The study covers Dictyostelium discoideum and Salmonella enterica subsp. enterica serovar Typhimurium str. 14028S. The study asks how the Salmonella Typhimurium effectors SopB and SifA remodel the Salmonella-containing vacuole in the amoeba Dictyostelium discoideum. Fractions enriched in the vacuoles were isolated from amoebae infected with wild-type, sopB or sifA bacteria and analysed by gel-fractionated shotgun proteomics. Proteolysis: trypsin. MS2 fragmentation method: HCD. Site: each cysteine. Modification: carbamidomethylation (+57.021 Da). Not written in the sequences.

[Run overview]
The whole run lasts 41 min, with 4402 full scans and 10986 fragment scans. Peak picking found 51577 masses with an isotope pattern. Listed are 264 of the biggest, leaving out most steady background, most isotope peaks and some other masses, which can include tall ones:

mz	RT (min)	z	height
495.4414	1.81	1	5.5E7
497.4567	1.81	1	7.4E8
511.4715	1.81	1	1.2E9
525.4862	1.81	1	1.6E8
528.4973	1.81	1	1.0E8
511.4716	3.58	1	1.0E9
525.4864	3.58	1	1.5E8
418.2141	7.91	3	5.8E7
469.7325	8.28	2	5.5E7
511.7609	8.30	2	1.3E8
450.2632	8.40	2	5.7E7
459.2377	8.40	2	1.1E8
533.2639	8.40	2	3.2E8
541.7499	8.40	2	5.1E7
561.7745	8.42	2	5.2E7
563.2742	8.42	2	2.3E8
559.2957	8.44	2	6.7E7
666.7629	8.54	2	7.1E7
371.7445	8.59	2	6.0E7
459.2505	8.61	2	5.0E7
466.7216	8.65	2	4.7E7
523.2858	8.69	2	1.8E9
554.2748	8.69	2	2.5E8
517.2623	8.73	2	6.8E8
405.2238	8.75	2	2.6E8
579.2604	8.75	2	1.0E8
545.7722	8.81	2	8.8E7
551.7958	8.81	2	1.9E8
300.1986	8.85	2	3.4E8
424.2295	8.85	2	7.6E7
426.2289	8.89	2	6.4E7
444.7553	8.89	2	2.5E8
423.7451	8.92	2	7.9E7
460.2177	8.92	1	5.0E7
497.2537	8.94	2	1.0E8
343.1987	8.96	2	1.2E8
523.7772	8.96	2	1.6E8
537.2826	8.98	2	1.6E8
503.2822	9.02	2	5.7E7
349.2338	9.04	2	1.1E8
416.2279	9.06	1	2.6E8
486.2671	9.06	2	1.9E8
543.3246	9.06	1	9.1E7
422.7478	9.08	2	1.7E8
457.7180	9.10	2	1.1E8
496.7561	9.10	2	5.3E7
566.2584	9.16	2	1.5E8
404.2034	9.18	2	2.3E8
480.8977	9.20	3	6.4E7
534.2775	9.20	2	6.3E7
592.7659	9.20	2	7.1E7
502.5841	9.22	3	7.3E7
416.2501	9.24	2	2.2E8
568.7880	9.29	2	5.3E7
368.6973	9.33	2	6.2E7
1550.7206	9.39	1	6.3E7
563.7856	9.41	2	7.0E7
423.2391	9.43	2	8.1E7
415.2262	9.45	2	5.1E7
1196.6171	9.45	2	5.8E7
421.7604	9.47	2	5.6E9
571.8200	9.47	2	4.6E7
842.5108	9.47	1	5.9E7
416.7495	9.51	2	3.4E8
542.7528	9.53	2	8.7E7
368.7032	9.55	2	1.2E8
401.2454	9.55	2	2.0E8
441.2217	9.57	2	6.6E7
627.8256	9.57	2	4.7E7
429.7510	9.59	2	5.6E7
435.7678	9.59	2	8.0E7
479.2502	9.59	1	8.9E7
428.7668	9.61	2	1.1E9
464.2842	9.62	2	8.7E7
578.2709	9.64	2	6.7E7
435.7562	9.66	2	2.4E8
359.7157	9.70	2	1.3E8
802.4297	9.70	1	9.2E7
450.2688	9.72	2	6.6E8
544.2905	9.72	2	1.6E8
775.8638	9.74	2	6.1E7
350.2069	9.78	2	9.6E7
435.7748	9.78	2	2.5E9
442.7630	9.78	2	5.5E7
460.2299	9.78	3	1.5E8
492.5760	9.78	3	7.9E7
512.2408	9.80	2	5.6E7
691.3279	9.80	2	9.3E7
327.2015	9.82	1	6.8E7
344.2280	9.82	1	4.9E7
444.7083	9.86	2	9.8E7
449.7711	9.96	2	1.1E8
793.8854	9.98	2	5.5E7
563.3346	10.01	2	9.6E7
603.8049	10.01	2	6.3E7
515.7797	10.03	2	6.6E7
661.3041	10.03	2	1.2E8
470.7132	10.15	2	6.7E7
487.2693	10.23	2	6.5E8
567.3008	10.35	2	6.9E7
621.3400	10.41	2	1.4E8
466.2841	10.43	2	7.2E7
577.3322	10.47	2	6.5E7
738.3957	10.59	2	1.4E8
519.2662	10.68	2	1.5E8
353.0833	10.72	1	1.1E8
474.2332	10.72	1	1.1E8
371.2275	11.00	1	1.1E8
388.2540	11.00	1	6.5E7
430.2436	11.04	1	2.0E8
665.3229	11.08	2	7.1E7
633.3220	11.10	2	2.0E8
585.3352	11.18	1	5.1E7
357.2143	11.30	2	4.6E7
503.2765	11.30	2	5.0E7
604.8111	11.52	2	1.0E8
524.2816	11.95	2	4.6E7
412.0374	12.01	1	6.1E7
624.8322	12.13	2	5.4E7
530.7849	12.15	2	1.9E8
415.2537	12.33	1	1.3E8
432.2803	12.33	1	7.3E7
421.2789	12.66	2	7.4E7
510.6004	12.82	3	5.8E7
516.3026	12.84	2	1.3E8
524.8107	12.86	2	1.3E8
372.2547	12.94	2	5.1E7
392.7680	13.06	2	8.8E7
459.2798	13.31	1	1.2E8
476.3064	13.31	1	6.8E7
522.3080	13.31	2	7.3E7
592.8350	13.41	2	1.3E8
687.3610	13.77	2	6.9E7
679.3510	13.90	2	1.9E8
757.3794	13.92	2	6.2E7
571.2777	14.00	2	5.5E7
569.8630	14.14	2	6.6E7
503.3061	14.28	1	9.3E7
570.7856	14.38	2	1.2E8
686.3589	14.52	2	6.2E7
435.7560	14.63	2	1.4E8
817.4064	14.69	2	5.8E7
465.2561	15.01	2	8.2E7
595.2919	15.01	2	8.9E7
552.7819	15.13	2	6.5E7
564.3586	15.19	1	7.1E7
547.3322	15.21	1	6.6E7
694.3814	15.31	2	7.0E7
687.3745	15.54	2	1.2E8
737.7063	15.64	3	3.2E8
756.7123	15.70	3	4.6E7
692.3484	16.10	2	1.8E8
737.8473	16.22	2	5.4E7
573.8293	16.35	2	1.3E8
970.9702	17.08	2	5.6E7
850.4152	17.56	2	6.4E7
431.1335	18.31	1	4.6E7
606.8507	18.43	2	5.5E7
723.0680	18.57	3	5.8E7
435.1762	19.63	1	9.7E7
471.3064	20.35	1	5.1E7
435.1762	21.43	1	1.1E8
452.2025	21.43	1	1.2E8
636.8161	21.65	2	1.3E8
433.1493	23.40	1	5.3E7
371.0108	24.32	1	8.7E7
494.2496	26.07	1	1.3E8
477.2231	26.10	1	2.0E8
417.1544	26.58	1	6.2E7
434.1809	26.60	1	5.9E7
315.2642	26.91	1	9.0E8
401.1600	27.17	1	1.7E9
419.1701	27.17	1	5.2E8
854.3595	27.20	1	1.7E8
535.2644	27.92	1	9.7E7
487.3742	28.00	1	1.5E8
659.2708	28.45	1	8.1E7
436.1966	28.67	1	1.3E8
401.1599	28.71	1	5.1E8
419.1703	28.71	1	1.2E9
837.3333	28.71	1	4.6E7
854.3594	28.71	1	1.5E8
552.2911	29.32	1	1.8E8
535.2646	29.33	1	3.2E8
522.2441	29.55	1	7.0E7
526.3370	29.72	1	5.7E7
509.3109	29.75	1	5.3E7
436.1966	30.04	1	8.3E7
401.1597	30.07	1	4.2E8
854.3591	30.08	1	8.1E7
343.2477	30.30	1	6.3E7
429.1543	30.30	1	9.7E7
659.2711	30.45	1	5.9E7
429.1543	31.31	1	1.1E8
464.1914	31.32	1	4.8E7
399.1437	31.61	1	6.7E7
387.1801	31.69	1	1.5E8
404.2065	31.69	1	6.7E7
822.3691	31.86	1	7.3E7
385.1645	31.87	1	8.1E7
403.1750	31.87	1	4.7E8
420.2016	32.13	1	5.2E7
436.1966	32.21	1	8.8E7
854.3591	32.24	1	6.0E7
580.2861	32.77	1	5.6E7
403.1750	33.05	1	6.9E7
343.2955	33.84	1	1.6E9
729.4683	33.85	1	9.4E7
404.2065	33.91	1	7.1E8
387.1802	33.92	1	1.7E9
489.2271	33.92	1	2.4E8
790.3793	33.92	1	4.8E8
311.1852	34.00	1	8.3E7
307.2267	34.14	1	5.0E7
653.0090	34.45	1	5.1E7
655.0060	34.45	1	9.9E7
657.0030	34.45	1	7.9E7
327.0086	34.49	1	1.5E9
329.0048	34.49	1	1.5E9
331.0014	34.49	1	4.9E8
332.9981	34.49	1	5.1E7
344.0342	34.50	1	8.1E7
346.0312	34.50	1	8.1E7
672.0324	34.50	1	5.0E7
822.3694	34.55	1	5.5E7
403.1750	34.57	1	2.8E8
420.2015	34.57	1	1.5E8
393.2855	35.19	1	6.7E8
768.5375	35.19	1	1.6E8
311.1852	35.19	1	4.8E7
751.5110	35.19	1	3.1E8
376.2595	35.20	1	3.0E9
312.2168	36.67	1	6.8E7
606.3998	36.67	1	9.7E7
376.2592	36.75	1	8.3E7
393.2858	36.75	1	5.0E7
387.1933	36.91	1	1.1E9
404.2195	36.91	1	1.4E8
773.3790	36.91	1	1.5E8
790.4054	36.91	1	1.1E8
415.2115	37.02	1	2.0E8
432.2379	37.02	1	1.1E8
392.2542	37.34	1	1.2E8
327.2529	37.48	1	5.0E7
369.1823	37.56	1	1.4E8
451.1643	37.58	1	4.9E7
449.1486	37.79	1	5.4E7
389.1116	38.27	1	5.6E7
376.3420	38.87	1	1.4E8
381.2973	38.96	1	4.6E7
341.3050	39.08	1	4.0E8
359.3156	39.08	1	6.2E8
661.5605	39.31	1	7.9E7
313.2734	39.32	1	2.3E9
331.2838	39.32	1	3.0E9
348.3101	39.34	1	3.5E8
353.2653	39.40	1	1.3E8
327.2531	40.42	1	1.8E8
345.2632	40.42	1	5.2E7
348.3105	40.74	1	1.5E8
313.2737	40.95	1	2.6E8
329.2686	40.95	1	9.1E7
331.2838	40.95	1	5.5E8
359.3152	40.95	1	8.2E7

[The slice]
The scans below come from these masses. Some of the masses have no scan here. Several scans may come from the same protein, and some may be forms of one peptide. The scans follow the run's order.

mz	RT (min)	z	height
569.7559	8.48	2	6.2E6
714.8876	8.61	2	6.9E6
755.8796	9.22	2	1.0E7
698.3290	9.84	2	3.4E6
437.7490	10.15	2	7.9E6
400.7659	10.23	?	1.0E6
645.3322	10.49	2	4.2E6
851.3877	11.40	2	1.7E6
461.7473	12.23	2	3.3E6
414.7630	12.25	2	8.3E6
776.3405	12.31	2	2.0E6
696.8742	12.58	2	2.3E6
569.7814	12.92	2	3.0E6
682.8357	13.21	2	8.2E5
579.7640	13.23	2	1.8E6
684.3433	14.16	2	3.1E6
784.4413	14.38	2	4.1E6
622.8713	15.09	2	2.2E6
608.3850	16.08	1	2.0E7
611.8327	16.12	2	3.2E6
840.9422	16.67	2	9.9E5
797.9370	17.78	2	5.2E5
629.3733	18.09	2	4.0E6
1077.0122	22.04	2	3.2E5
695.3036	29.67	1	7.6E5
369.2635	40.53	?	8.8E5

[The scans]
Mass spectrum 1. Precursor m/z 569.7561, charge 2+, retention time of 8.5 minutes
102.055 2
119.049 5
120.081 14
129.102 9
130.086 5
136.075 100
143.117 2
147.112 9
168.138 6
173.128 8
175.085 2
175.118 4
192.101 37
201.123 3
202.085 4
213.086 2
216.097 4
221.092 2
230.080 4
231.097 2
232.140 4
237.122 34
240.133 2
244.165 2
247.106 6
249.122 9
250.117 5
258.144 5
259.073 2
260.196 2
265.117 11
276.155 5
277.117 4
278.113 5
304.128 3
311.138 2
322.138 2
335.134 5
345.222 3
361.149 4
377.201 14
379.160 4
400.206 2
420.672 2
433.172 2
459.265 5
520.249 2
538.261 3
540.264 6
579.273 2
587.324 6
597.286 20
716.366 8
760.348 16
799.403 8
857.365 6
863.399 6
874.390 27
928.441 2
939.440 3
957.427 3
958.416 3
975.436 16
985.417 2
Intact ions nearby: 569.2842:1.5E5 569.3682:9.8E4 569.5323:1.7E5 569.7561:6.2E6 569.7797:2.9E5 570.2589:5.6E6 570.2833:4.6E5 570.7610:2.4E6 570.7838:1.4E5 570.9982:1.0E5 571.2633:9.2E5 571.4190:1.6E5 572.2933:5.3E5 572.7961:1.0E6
Fragment matches: 102.055 imm E, 129.102 y1-H2O, 130.086 y1-NH3, 136.075 imm Y, 147.112 y1, 213.086 internal TE-H2O, 216.097 internal TN, 221.092 internal YG, 231.097 internal TE, 237.122 a2, 247.106 b2-H2O, 250.117 internal NY-CO, 258.144 y2-H2O, 265.117 b2, 276.155 y2, 278.113 internal NY, 304.128 internal GYT-H2O, 322.138 internal GYT, 335.134 internal NYG, 361.149 b3-H2O, 377.201 y3, 379.160 b3, 540.264 y4, 579.273 y5-H2O, 597.286 y5, 760.348 y6, 857.365 y7-NH3, 874.390 y7, 957.427 y8-H2O, 958.416 y8-NH3, 975.436 y8
ID: YTNYGYTEK
Estimated confidence: secure, 99%

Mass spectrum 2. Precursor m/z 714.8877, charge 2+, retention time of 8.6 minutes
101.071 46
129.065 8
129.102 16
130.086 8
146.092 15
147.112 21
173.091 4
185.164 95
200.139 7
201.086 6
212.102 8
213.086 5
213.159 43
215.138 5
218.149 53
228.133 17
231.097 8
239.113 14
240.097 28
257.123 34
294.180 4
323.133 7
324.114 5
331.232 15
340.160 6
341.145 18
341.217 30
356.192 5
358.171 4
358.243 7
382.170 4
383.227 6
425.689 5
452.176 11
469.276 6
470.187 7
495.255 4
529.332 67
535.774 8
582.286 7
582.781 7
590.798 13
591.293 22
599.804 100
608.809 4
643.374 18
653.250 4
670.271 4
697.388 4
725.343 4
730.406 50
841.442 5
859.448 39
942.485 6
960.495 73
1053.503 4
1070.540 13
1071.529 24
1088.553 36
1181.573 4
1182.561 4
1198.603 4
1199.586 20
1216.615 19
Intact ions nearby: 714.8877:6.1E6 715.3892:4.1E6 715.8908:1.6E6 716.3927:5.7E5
Fragment matches: 101.071 imm Q, 129.102 y1-H2O, 130.086 y1-NH3, 147.112 y1, 185.164 a2, 200.139 y2-H2O, 212.102 internal NP, 213.086 internal TE-H2O, 213.159 b2, 215.138 internal TI, 218.149 y2, 228.133 internal VQ, 231.097 internal TE, 257.123 internal QQ, 331.232 y3, 340.160 internal QQT-H2O, 341.217 b3, 356.192 internal VQQ, 358.171 internal QQT, 383.227 internal PTIA, 469.276 b4, 529.332 y5, 535.774 y10-H2O(2+), 599.804 y11-H2O(2+), 608.809 y11(2+), 643.374 y6, 730.406 y7, 841.442 y8-H2O, 859.448 y8, 942.485 y9-H2O, 960.495 y9, 1070.540 y10-H2O, 1071.529 y10-NH3, 1088.553 y10, 1198.603 y11-H2O, 1199.586 y11-NH3, 1216.615 y11
ID: LVQQTESNPTIAK
Estimated confidence: secure, 99%

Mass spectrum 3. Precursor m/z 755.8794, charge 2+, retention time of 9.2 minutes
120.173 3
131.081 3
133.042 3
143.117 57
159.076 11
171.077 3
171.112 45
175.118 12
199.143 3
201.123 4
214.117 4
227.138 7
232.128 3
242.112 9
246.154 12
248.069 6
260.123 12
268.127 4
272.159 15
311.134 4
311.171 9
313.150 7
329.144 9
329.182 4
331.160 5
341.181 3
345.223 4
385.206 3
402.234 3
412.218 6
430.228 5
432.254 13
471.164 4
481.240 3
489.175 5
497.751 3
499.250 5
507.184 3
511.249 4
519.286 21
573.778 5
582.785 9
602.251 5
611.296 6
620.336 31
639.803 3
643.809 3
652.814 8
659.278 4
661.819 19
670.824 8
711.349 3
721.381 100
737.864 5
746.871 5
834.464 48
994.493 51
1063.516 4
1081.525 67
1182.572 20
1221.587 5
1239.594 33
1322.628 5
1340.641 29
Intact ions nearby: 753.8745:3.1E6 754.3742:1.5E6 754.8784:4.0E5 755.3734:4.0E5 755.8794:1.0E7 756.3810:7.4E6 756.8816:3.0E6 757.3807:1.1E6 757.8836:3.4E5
Fragment matches: 131.081 internal TG-CO, 133.042 imm C(cam), 143.117 a2, 159.076 internal TG, 171.112 b2, 175.118 y1, 201.123 internal VT, 242.112 internal TGT-H2O, 246.154 y2, 248.069 internal SC, 260.123 internal TGT, 272.159 b3, 311.171 b4-H2O, 329.182 b4, 345.223 y3, 402.234 a5, 412.218 b5-H2O, 430.228 b5, 432.254 y4, 497.751 y9(2+), 499.250 b6-H2O, 519.286 y5, 582.785 y11-H2O(2+), 611.296 y12-H2O(2+), 620.336 y6, 659.278 b7-H2O, 661.819 y13-H2O(2+), 670.824 y13(2+), 711.349 y14-H2O(2+), 721.381 y7, 746.871 precursor-H2O(2+), 834.464 y8, 994.493 y9, 1063.516 y10-H2O, 1081.525 y10, 1182.572 y11, 1221.587 y12-H2O, 1239.594 y12, 1322.628 y13-H2O, 1340.641 y13
ID: AVTGTSCITTSSVAR
Estimated confidence: secure, 99%

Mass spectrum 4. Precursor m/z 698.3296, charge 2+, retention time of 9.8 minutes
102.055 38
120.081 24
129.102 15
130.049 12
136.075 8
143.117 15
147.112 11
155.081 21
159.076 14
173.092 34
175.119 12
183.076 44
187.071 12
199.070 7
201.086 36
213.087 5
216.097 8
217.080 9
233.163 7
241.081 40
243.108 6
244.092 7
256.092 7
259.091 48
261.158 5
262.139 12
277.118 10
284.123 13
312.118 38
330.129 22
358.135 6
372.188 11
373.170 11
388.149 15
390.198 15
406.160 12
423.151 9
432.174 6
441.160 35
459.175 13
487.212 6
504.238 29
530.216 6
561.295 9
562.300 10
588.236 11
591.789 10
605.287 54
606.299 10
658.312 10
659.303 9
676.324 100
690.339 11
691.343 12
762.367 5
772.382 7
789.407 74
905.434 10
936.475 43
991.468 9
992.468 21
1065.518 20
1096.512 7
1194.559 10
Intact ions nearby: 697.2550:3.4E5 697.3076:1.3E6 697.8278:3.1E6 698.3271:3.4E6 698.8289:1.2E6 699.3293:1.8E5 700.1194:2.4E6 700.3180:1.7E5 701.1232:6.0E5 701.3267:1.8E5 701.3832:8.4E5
Fragment matches: 102.055 a1, 120.081 imm F, 129.102 y1-H2O, 147.112 y1, 173.092 a2, 183.076 b2-H2O, 201.086 b2, 216.097 internal TN, 233.163 internal FL-CO, 241.081 internal EE-H2O, 243.108 internal NQ, 244.092 internal QD, 259.091 internal EE, 261.158 internal FL, 262.139 y2, 277.118 internal EF, 312.118 b3-H2O, 330.129 b3, 358.135 internal NQD, 372.188 y3-H2O, 373.170 y3-NH3, 388.149 internal EEF-H2O, 390.198 y3, 406.160 internal EEF, 441.160 b4-H2O, 459.175 b4, 487.212 y4-NH3, 504.238 y4, 605.287 y5, 658.312 y6-H2O, 659.303 y6-NH3, 676.324 y6, 772.382 y7-NH3, 789.407 y7, 936.475 y8, 1065.518 y9, 1194.559 y10
ID: EAEEFLATNQDK picked at isotope +1
Estimated confidence: secure, 99%

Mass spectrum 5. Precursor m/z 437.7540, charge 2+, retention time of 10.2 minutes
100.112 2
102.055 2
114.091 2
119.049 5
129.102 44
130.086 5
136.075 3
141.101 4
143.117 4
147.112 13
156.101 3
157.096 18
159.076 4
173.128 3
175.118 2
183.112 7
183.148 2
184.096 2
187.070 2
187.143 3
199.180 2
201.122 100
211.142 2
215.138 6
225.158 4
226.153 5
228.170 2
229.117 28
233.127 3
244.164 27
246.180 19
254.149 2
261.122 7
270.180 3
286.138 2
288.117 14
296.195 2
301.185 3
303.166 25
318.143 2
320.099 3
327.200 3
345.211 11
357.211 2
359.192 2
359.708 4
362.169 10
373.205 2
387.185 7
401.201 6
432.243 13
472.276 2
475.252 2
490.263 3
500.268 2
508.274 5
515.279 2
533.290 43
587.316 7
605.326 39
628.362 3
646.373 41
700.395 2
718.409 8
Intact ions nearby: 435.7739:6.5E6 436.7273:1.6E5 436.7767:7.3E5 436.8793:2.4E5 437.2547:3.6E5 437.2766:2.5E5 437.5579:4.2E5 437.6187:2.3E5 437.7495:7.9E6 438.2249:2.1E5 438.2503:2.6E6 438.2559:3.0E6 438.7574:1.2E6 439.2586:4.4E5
Fragment matches: 129.102 a2, 130.086 y1-NH3, 136.075 imm Y, 147.112 y1, 157.096 b2, 226.153 y2-H2O, 244.164 y2, 270.180 b3, 303.166 y5(2+), 327.200 y3-H2O, 345.211 y3, 359.708 y6(2+), 362.169 internal PYT, 475.252 internal LPYT, 490.263 y4-H2O, 508.274 y4, 587.316 y5-H2O, 605.326 y5, 700.395 y6-H2O, 718.409 y6
ID: GVLPYTPK
Estimated confidence: probable, 95%

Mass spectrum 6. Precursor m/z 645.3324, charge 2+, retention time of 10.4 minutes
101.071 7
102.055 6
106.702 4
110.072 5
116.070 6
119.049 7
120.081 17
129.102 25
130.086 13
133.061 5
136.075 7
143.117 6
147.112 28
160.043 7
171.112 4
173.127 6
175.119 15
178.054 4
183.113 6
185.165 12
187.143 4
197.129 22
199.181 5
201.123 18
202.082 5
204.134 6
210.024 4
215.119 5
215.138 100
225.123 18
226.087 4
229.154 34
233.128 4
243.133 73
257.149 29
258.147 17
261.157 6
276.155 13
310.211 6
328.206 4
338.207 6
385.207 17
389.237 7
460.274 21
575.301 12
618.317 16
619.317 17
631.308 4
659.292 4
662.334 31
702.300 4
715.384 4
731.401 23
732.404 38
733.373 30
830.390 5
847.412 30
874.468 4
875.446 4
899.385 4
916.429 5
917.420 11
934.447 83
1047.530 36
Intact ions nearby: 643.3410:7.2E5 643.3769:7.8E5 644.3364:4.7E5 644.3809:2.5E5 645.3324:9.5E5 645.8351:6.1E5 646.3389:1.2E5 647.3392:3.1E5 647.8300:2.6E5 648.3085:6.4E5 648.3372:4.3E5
Fragment matches: 102.055 a1, 129.102 y1-H2O, 130.086 y1-NH3, 147.112 y1, 173.127 internal IS-CO, 183.113 internal IS-H2O, 201.123 internal IS, 202.082 internal SN, 215.138 a2, 225.123 b2-H2O, 243.133 b2, 258.147 y2-H2O, 276.155 y2, 338.207 b3-H2O, 389.237 y3, 460.274 y4, 575.301 y5, 662.334 y6, 733.373 y7, 830.390 b8, 847.412 y8, 916.429 y9-H2O, 917.420 y9-NH3, 934.447 y9, 1047.530 y10
ID: ELISNASDAIEK
Estimated confidence: secure, 99%

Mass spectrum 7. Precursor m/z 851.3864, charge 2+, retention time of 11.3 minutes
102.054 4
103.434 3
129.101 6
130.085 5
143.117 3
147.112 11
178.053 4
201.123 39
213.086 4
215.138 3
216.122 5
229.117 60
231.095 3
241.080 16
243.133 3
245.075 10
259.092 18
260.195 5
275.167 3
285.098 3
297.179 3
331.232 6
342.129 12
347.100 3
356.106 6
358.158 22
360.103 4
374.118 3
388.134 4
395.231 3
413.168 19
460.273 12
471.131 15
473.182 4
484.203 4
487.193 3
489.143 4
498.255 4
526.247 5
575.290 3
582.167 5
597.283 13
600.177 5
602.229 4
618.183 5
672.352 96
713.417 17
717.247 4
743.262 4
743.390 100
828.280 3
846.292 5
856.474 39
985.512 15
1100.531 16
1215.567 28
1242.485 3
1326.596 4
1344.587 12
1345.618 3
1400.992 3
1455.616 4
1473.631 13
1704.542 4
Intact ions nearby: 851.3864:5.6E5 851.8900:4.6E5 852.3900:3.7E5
Fragment matches: 102.054 imm E, 129.101 y1-H2O, 130.085 y1-NH3, 147.112 y1, 201.123 a2, 213.086 internal PD, 215.138 internal EI-CO, 229.117 b2, 231.095 internal EE-CO, 241.080 internal EE-H2O, 243.133 internal EI, 245.075 internal ED, 259.092 internal EE, 260.195 y2, 331.232 y3, 342.129 internal PDE, 356.106 internal EED-H2O, 358.158 b3, 360.103 internal EDD, 374.118 internal EED, 388.134 internal EEE, 460.273 y4, 473.182 internal DDEI, 487.193 b4, 489.143 internal EEDD, 526.247 internal PDEAI, 602.229 b5, 672.352 y6, 717.247 b6, 743.390 y7, 828.280 b7-H2O, 846.292 b7, 856.474 y8, 985.512 y9, 1100.531 y10, 1215.567 y11, 1242.485 b11, 1326.596 y12-H2O, 1473.631 y13
ID: VEEEDDEIAPDEAIK
Estimated confidence: secure, 99%

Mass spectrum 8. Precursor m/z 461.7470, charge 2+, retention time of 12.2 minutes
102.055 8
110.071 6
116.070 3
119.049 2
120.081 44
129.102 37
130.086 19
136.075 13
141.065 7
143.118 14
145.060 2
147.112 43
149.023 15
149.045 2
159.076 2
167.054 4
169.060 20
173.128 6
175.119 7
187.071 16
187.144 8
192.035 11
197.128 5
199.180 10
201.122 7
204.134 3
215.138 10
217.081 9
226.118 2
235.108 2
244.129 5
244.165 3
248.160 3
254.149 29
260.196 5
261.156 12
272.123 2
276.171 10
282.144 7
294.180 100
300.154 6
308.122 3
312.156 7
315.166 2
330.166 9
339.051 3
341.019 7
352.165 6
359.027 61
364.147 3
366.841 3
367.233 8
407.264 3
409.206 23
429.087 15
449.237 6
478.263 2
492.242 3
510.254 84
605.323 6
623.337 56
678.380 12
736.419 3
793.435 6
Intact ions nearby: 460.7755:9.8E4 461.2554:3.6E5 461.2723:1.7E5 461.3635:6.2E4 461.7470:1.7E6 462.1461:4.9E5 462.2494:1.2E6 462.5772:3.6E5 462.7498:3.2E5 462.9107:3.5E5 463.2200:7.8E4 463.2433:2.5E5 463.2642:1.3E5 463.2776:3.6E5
Fragment matches: 102.055 a1, 120.081 imm F, 129.102 y1-H2O, 130.086 y1-NH3, 147.112 y1, 159.076 a2, 169.060 b2-H2O, 187.071 b2, 187.144 internal IT-CO, 197.128 internal IT-H2O, 215.138 internal IT, 217.081 internal TD, 276.171 y2-H2O, 282.144 b3-H2O, 294.180 y2, 300.154 b3, 312.156 internal ITD-H2O, 330.166 internal ITD, 364.147 internal TDF, 409.206 y3, 492.242 y4-H2O, 510.254 y4, 605.323 y5-H2O, 623.337 y5, 736.419 y6, 793.435 y7
ID: EGIITDFK
Estimated confidence: secure, 99%

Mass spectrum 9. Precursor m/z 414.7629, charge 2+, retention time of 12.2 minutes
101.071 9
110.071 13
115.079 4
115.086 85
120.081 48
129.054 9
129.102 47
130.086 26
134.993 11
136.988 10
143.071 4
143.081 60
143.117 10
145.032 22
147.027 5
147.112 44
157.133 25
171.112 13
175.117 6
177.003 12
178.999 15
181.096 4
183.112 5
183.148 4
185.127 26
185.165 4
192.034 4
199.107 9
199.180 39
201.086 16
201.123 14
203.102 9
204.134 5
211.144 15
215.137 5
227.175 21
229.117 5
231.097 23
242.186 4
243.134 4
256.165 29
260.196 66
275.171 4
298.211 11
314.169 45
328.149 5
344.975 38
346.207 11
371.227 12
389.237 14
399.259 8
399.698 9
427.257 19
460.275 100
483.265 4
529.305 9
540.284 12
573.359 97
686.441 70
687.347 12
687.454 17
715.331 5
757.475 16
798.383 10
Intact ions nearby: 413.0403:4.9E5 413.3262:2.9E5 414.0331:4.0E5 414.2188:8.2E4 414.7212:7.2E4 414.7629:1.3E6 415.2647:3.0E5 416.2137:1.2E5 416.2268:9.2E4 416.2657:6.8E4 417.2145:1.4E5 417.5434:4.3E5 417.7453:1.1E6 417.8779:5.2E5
Fragment matches: 115.086 a2, 129.102 y1-H2O, 130.086 y1-NH3, 143.081 b2, 147.112 y1, 157.133 internal AL-CO, 185.127 internal AL, 199.180 internal LL-CO, 201.086 internal AE, 215.137 internal EL-CO, 227.175 internal LL, 242.186 y2-H2O, 243.134 internal EL, 256.165 b3, 260.196 y2, 298.211 internal ALL, 314.169 internal LAE, 371.227 y3-H2O, 389.237 y3, 460.275 y4, 573.359 y5, 686.441 y6, 757.475 y7
ID: AALLAELK
Estimated confidence: secure, 99%

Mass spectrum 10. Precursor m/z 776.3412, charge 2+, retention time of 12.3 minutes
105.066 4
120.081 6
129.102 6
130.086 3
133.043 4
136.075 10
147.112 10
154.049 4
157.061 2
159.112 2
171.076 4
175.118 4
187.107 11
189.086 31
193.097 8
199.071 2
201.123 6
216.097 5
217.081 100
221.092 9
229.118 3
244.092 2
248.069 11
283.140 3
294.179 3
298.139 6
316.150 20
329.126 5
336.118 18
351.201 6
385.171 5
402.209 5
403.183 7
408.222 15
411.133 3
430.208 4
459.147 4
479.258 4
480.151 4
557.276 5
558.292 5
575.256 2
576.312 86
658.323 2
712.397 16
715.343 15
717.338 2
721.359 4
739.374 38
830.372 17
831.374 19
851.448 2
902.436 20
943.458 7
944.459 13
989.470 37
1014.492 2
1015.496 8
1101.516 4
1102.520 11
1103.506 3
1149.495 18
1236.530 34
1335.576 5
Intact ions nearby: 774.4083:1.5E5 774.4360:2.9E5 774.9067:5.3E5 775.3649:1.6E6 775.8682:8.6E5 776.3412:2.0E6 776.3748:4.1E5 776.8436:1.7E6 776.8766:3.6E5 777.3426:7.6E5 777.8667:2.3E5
Fragment matches: 120.081 imm F, 129.102 y1-H2O, 130.086 y1-NH3, 133.043 imm C(cam), 136.075 imm Y, 147.112 y1, 159.112 internal VS-CO, 187.107 internal VS, 189.086 a2, 199.071 b2-H2O, 201.123 internal EV-CO, 217.081 b2, 229.118 internal EV, 248.069 internal SC, 283.140 internal PAGG, 294.179 y2, 298.139 b3-H2O, 316.150 b3, 351.201 y3, 385.171 b4-H2O, 403.183 b4, 408.222 y4, 411.133 internal CSY, 430.208 internal PAGGF, 479.258 y5, 575.256 y10(2+), 576.312 y6, 739.374 y7, 902.436 y8, 989.470 y9, 1149.495 y10, 1236.530 y11
ID: SEVSCSYYPAGGFK
Estimated confidence: secure, 99%
Probable second peptide in the scan: GYDLSAINGTGPNNR, charge 2, m/z 774.87; its peaks: 175.118 y1, 221.092 b2, 336.118 b3, 557.276 y5, 658.323 y6, 715.343 y7

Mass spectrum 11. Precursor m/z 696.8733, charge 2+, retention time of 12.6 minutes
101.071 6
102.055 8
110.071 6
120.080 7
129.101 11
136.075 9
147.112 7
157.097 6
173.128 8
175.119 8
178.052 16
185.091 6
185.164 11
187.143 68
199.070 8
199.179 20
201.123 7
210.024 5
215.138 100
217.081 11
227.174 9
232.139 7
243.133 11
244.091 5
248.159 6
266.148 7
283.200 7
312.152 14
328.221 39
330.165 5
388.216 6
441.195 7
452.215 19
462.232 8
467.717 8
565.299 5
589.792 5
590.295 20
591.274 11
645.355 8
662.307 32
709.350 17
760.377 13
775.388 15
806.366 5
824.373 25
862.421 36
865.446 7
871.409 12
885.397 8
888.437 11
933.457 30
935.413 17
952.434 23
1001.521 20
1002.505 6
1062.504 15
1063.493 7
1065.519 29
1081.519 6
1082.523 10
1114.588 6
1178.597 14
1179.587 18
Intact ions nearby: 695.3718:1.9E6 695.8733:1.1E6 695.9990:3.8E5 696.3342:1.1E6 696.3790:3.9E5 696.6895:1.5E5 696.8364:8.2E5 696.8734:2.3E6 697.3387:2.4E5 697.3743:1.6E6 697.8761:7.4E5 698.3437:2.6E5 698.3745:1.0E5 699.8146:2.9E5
Fragment matches: 101.071 imm Q, 129.101 y1-H2O, 147.112 y1, 187.143 a2, 199.179 internal LI-CO, 215.138 b2, 227.174 internal LI, 244.091 internal QD, 248.159 y2, 328.221 b3, 388.216 y4-CH4SO, 452.215 y4, 467.717 y9-H2O(2+), 565.299 y5, 645.355 y7-CH4SO, 709.350 y7, 760.377 y8-CH4SO, 806.366 y8-H2O, 824.373 y8, 888.437 y9-CH4SO, 935.413 y9-NH3, 952.434 y9, 1001.521 y10-CH4SO, 1065.519 y10, 1178.597 y11
ID: TLIIQDSGIGM(ox)TK
Estimated confidence: secure, 99%

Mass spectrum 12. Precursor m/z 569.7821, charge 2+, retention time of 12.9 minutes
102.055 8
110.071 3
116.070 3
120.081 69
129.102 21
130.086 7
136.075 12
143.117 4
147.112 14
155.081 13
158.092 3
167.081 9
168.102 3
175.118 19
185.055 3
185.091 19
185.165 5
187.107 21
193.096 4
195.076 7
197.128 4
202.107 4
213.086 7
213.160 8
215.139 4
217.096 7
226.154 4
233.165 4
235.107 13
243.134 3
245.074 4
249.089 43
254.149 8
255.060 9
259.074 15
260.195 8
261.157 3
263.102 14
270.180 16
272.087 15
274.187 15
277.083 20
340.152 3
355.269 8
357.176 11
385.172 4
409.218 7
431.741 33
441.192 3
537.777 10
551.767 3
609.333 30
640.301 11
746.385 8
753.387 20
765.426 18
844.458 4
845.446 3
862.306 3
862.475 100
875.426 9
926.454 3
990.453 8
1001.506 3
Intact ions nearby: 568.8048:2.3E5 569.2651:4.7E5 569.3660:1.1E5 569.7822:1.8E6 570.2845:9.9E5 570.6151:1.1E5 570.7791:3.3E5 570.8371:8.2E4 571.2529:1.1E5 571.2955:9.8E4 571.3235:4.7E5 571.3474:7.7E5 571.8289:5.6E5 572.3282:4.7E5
Fragment matches: 102.055 imm E, 120.081 imm F, 155.081 internal PG, 158.092 y1-NH3, 175.118 y1, 187.107 internal VS, 213.086 b2-CH4SO, 217.096 internal FS-H2O, 233.165 internal LF-CO, 235.107 internal FS, 249.089 a2, 254.149 internal PGV, 259.074 b2-H2O, 261.157 internal LF, 277.083 b2, 409.218 y3, 431.741 y8(2+), 537.777 precursor-CH4SO(2+), 609.333 y5, 765.426 y7, 844.458 y8-H2O, 845.446 y8-NH3, 862.475 y8
ID: M(ox)EPGVSLFSR
Estimated confidence: favoured, 70%

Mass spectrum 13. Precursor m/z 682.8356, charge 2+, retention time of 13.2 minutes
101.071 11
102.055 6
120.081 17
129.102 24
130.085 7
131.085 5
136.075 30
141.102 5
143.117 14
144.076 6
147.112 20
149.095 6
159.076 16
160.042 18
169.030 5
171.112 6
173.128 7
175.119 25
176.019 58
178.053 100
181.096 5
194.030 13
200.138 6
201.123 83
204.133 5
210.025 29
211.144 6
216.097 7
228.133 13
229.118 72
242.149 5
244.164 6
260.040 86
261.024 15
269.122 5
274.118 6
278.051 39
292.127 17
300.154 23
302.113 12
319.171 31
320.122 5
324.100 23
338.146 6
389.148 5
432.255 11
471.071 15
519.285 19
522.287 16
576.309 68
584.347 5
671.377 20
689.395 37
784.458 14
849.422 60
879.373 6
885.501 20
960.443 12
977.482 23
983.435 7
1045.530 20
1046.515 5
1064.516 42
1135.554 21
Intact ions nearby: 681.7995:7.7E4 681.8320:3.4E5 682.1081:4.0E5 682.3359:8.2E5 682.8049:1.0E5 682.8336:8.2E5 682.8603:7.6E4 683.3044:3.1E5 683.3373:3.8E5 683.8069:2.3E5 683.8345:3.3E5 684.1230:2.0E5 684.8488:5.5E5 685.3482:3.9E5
Fragment matches: 101.071 imm Q, 143.117 internal LG-CO, 159.076 internal AS, 171.112 internal LG, 175.119 y1, 201.123 a2, 216.097 internal SQ, 229.118 b2, 300.154 b3, 319.171 y3, 432.255 y4, 519.285 y5, 576.309 y6, 671.377 y7-H2O, 689.395 y7, 849.422 y8, 960.443 y9-NH3, 977.482 y9, 1046.515 y10-H2O, 1064.516 y10, 1135.554 y11
ID: DLASQCLGSIGSR picked at isotope +1
Estimated confidence: secure, 99%

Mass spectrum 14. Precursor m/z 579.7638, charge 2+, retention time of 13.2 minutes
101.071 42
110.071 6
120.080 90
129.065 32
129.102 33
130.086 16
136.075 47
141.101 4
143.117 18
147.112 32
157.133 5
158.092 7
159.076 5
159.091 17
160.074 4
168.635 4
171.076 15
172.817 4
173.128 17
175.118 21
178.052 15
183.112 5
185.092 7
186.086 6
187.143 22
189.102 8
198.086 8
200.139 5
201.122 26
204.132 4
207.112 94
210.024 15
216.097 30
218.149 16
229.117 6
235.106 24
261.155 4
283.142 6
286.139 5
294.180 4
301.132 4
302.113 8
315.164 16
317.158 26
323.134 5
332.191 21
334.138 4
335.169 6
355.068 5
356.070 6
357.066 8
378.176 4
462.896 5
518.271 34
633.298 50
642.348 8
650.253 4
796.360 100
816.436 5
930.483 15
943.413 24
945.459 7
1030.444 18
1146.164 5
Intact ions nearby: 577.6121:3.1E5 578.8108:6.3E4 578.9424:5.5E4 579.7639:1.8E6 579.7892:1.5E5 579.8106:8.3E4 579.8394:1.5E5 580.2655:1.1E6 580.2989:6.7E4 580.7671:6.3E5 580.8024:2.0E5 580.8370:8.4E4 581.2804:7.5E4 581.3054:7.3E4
Fragment matches: 101.071 a2, 120.080 imm F, 129.065 b2, 129.102 y1-H2O, 130.086 y1-NH3, 136.075 imm Y, 147.112 y1, 158.092 internal NA-CO, 159.076 internal AS, 159.091 imm W, 186.086 internal NA, 198.086 b3-H2O, 200.139 y2-H2O, 201.122 y2-NH3, 207.112 internal SF-CO, 216.097 b3, 218.149 y2, 235.106 internal SF, 302.113 internal DW, 315.164 y3-NH3, 332.191 y3, 518.271 y4, 633.298 y5, 796.360 y6
ID: GASFYDWNAK
Estimated confidence: secure, 99%

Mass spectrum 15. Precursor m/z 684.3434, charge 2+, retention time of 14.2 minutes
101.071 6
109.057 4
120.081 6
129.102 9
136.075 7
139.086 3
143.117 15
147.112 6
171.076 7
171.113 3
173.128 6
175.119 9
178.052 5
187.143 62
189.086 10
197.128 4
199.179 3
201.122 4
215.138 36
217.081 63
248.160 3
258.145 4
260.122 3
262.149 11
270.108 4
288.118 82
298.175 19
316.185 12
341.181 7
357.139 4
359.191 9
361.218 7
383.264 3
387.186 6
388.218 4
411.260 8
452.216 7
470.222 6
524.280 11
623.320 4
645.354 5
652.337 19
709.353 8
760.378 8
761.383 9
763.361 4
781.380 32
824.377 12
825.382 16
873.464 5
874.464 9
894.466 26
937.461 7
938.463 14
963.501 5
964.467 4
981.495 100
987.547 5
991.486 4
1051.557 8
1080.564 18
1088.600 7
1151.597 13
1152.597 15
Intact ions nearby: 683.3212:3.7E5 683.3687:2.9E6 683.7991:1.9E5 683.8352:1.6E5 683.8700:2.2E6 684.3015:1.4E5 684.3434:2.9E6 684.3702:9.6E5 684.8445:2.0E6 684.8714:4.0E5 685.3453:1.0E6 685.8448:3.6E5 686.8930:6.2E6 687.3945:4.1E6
Fragment matches: 101.071 imm Q, 136.075 imm Y, 143.117 internal AV-CO, 171.113 internal AV, 173.128 internal SL-CO, 175.119 y1, 189.086 a2, 201.122 internal SL, 217.081 b2, 258.145 internal AVS, 260.122 a3, 262.149 y2, 270.108 b3-H2O, 288.118 b3, 359.191 a4, 361.218 y3, 387.186 b4, 524.280 y4, 652.337 y5, 781.380 y6, 894.466 y7, 964.467 y8-NH3, 981.495 y8, 1080.564 y9, 1151.597 y10, 1152.597 y10 M+1
ID: TDAVSLEQYVSR
Estimated confidence: secure, 99%
Probable second peptide in the scan: TLTLIDSGIGM(ox)TK, charge 2, m/z 683.37; its peaks: 147.112 y1, 215.138 b2, 248.160 y2, 316.185 b3, 452.216 y4, 709.353 y7, 824.377 y8, 937.461 y9

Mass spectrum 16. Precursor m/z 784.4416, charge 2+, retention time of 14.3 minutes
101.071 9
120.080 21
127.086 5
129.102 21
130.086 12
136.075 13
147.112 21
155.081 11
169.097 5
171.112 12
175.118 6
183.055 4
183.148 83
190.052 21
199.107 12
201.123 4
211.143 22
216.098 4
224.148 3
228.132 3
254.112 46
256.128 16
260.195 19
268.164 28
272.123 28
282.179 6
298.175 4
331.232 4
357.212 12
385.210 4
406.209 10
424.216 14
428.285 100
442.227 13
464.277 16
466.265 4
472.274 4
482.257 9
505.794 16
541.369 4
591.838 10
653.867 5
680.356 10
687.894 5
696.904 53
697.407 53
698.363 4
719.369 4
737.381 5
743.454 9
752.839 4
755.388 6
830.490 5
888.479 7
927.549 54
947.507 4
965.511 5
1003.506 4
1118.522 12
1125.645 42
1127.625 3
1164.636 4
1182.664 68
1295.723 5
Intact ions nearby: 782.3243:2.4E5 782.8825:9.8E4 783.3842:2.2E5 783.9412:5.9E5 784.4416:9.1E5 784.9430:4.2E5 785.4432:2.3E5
Fragment matches: 127.086 internal GP-CO, 129.102 y1-H2O, 130.086 y1-NH3, 147.112 y1, 155.081 internal GP, 169.097 internal PA, 171.112 internal IG, 183.148 internal PI-CO, 199.107 internal PT, 211.143 internal PI, 254.112 b3-H2O, 256.128 internal GPT, 260.195 y2, 268.164 internal PIG, 272.123 b3, 282.179 internal IPA, 298.175 internal SPI, 331.232 y3, 357.212 a4, 385.210 b4, 424.216 b5-H2O, 428.285 y4, 442.227 b5, 464.277 y9(2+), 466.265 internal PIGPT, 505.794 y10-H2O(2+), 541.369 y5, 591.838 y12(2+), 687.894 y14-H2O(2+), 696.904 y14(2+), 697.407 y14(2+) M+1, 719.369 b8-H2O, 737.381 b8, 830.490 y8, 927.549 y9, 1125.645 y11, 1182.664 y12
ID: SSPIGPTPSTTIPALK picked at isotope +1
Estimated confidence: secure, 99%

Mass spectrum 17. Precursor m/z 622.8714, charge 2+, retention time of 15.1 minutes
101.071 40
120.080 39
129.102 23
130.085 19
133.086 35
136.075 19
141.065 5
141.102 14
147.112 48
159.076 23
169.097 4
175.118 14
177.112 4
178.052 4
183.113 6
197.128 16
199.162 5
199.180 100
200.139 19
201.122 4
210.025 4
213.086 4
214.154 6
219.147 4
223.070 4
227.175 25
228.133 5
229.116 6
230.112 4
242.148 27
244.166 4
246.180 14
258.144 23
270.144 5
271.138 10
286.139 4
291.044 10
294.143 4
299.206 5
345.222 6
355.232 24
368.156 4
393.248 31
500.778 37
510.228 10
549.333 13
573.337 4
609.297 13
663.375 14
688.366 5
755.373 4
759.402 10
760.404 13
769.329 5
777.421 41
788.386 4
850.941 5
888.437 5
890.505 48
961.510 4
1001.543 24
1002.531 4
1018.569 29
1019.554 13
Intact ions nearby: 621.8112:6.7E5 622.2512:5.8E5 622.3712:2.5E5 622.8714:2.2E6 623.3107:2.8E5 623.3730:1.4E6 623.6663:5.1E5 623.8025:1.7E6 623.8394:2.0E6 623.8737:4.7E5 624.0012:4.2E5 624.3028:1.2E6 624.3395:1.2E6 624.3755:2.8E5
Fragment matches: 101.071 imm Q, 120.080 imm F, 129.102 y1-H2O, 130.085 y1-NH3, 147.112 y1, 199.180 a2, 200.139 internal LN-CO, 214.154 internal LQ-CO, 227.175 b2, 228.133 internal LN, 242.148 internal LQ, 246.180 y2, 271.138 internal NGV, 355.232 b3, 393.248 y3, 549.333 y5, 663.375 y6, 777.421 y7, 890.505 y8, 1001.543 y9-NH3, 1018.569 y9
ID: LLQLNNGVFVK
Estimated confidence: secure, 99%

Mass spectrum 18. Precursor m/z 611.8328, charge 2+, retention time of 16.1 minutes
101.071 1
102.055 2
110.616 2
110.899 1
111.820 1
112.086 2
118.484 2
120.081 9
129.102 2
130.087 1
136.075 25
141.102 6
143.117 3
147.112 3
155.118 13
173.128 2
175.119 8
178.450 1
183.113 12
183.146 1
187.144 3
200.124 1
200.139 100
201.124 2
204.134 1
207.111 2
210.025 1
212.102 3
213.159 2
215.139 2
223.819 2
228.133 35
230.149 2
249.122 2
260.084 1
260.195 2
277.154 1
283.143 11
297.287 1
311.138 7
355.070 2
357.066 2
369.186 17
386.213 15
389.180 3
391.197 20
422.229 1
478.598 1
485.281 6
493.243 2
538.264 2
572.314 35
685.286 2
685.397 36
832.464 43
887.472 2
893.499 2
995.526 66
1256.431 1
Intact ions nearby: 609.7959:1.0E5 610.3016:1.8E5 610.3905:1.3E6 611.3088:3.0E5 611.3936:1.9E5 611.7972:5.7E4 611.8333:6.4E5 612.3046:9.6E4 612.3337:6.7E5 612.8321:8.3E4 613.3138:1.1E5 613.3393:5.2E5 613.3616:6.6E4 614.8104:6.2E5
Fragment matches: 112.086 imm R-NH3, 120.081 imm F, 136.075 imm Y, 173.128 internal LS-CO, 175.119 y1, 183.113 internal LS-H2O, 200.139 a2, 201.124 internal LS, 212.102 internal PN, 228.133 b2, 277.154 internal IY, 283.143 internal YF-CO, 311.138 internal YF, 369.186 y3-NH3, 386.213 y3, 391.197 b3, 485.281 y4, 538.264 b4, 572.314 y5, 685.397 y6, 832.464 y7, 995.526 y8
ID: NIYFLSVPNR
Estimated confidence: secure, 99%

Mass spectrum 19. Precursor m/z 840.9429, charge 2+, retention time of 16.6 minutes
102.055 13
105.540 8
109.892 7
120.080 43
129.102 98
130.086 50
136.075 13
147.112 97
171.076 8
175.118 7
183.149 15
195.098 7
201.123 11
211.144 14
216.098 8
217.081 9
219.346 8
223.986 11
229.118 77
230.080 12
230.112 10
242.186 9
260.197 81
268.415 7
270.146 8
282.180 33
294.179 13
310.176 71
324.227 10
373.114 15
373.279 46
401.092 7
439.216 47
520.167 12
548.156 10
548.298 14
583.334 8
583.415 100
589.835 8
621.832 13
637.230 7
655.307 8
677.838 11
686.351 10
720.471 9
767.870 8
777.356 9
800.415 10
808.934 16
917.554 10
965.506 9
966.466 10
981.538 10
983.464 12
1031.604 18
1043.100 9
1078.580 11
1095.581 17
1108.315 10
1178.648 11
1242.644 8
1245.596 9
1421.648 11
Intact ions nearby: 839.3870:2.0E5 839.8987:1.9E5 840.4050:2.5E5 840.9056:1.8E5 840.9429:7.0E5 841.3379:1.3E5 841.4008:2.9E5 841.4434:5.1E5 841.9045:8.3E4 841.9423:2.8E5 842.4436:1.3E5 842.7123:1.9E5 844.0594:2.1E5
Fragment matches: 102.055 imm E, 120.080 imm F, 129.102 y1-H2O, 130.086 y1-NH3, 147.112 y1, 183.149 internal PI-CO, 201.123 internal VE-CO, 211.144 internal PI, 229.118 internal VE, 242.186 y2-H2O, 260.197 y2, 282.180 a3, 310.176 b3, 324.227 internal PII, 373.279 y3, 439.216 b4, 548.298 y9(2+), 583.415 y5, 589.835 y10-CH4SO(2+), 621.832 y10(2+), 677.838 y11-NH3(2+), 686.351 y11(2+), 720.471 y6, 767.870 b13(2+), 808.934 precursor-CH4SO(2+), 917.554 y8-CH4SO, 981.538 y8, 1078.580 y9-NH3, 1095.581 y9, 1242.644 y10
ID: (pyro)-QVVEFNM(ox)NHPIILK
Estimated confidence: secure, 99%

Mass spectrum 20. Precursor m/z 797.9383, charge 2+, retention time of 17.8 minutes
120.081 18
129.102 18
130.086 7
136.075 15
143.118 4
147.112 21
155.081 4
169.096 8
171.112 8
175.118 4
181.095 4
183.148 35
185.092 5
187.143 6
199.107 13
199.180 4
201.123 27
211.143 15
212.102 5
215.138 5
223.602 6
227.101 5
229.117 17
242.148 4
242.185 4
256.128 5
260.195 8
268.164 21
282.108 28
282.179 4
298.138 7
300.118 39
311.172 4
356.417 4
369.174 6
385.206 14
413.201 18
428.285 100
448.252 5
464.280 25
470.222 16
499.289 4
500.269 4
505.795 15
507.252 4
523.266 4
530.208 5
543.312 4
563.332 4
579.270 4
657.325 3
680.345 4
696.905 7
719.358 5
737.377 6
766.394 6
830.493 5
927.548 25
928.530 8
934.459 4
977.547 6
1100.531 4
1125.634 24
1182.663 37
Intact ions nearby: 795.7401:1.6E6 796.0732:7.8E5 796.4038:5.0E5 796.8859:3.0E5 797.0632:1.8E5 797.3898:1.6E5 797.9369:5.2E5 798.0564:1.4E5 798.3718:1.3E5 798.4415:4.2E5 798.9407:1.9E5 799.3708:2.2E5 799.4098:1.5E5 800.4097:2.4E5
Fragment matches: 129.102 y1-H2O, 130.086 y1-NH3, 143.118 internal IG-CO, 147.112 y1, 155.081 internal GP, 169.096 internal PA, 171.112 internal IG, 181.095 internal PT-H2O, 183.148 internal PI-CO, 185.092 internal SP, 187.143 internal TI-CO, 199.107 internal PT, 211.143 internal PI, 215.138 internal TI, 242.185 y2-H2O, 256.128 internal GPT, 260.195 y2, 268.164 internal PIG, 282.108 b3-H2O, 282.179 internal IPA, 300.118 b3, 385.206 a4, 413.201 b4, 428.285 y4, 464.280 y9(2+), 470.222 b5, 500.269 internal PSTTI, 505.795 y10-H2O(2+), 563.332 y11(2+), 696.905 y14(2+), 830.493 y8, 927.548 y9, 1125.634 y11, 1182.663 y12
ID: (fo)-SSPIGPTPSTTIPALK
Estimated confidence: probable, 85%

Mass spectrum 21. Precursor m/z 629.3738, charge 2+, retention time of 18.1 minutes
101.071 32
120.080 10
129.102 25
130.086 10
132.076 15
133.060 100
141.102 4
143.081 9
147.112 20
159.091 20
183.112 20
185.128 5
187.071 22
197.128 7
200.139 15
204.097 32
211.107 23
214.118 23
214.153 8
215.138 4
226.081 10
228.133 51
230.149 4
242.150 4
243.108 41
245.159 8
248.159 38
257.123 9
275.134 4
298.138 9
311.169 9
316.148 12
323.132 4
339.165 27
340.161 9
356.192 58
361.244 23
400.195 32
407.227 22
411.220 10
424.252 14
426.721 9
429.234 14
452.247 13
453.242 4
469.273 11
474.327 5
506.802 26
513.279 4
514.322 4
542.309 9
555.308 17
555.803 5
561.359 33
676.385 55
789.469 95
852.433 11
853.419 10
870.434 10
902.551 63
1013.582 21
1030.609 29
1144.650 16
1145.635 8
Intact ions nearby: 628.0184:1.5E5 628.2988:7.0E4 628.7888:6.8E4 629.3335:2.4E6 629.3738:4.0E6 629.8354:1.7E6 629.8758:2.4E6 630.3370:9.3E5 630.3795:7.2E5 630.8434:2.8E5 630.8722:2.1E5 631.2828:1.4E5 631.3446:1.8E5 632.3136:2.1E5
Fragment matches: 101.071 imm Q, 129.102 y1-H2O, 130.086 y1-NH3, 147.112 y1, 197.128 internal LT-H2O, 200.139 a2, 211.107 b2-NH3, 214.153 internal QL-CO, 215.138 internal LT, 228.133 b2, 230.149 y2-H2O, 242.150 internal QL, 243.108 internal NQ, 248.159 y2, 298.138 internal LDS-H2O, 316.148 internal LDS, 339.165 b3-NH3, 356.192 b3, 361.244 y3, 429.234 internal LLDS, 452.247 b4-NH3, 469.273 b4, 474.327 y4, 506.802 y9-H2O(2+), 561.359 y5, 676.385 y6, 789.469 y7, 902.551 y8, 1013.582 y9-NH3, 1030.609 y9, 1144.650 y10
ID: INQLLDSLLTK
Estimated confidence: secure, 99%

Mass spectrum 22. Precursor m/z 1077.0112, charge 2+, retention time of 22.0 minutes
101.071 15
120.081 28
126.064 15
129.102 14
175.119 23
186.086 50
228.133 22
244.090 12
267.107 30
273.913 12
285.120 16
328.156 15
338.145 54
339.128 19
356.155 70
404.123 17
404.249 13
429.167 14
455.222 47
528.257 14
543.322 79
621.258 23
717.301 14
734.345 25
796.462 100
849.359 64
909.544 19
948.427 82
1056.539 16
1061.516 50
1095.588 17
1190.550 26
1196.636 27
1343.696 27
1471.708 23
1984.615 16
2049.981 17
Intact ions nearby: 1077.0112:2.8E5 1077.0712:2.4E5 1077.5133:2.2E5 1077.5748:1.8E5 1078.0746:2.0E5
Fragment matches: no ion series assigned
ID: none found

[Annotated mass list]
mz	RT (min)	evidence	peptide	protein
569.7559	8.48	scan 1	YTNYGYTEK	gmsA
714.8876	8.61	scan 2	LVQQTESNPTIAK	trap1
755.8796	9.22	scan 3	AVTGTSCITTSSVAR	gmsA
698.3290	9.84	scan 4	EAEEFLATNQDK picked at isotope +1	trap1
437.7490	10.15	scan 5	GVLPYTPK	gmsA
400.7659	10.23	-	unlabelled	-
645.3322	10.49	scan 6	ELISNASDAIEK	trap1
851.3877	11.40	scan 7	VEEEDDEIAPDEAIK	trap1
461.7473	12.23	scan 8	EGIITDFK	trap1
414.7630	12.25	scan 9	AALLAELK	gmsA
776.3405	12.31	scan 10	SEVSCSYYPAGGFK	gmsA
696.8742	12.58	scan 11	TLIIQDSGIGM(ox)TK	trap1
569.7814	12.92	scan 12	M(ox)EPGVSLFSR (uncertain)	trap1, if the peptide is right
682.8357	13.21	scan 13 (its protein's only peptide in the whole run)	DLASQCLGSIGSR picked at isotope +1	rnf160 (rests on one peptide)
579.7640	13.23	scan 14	GASFYDWNAK	gmsA
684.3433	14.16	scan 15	TDAVSLEQYVSR	trap1
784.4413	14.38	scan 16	SSPIGPTPSTTIPALK picked at isotope +1	gmsA
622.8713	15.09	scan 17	LLQLNNGVFVK	rpl7
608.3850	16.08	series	likely a PEG-type polymer or detergent, one of a series 44.026 Da apart in neutral mass	-
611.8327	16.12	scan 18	NIYFLSVPNR	trap1
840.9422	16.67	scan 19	(pyro)-QVVEFNM(ox)NHPIILK	trap1
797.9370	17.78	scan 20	(fo)-SSPIGPTPSTTIPALK	gmsA
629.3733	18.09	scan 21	INQLLDSLLTK	trap1
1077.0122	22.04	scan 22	unlabelled	-
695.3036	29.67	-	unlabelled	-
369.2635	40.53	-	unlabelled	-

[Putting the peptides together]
- Scans 1, 3, 5, 9, 10, 14, 16 and 20: 7 peptides of Gamete and mating-type specific protein A (gmsA, Q54ME1). These scans cover residues 38-53, 107-116, 151-172, 329-343, 346-354 and 357-364 of its 448 residues.
- Scans 2, 4, 6, 7, 8, 11, 15, 18, 19 and 21: 10 peptides of TNF receptor-associated protein 1 homolog, mitochondrial (trap1, Q86L04). These scans cover residues 69-83, 128-139, 170-182, 465-472, 494-505, 512-521, 570-581, 648-674 and 701-711 of its 711 residues. Scan 12 may belong here too.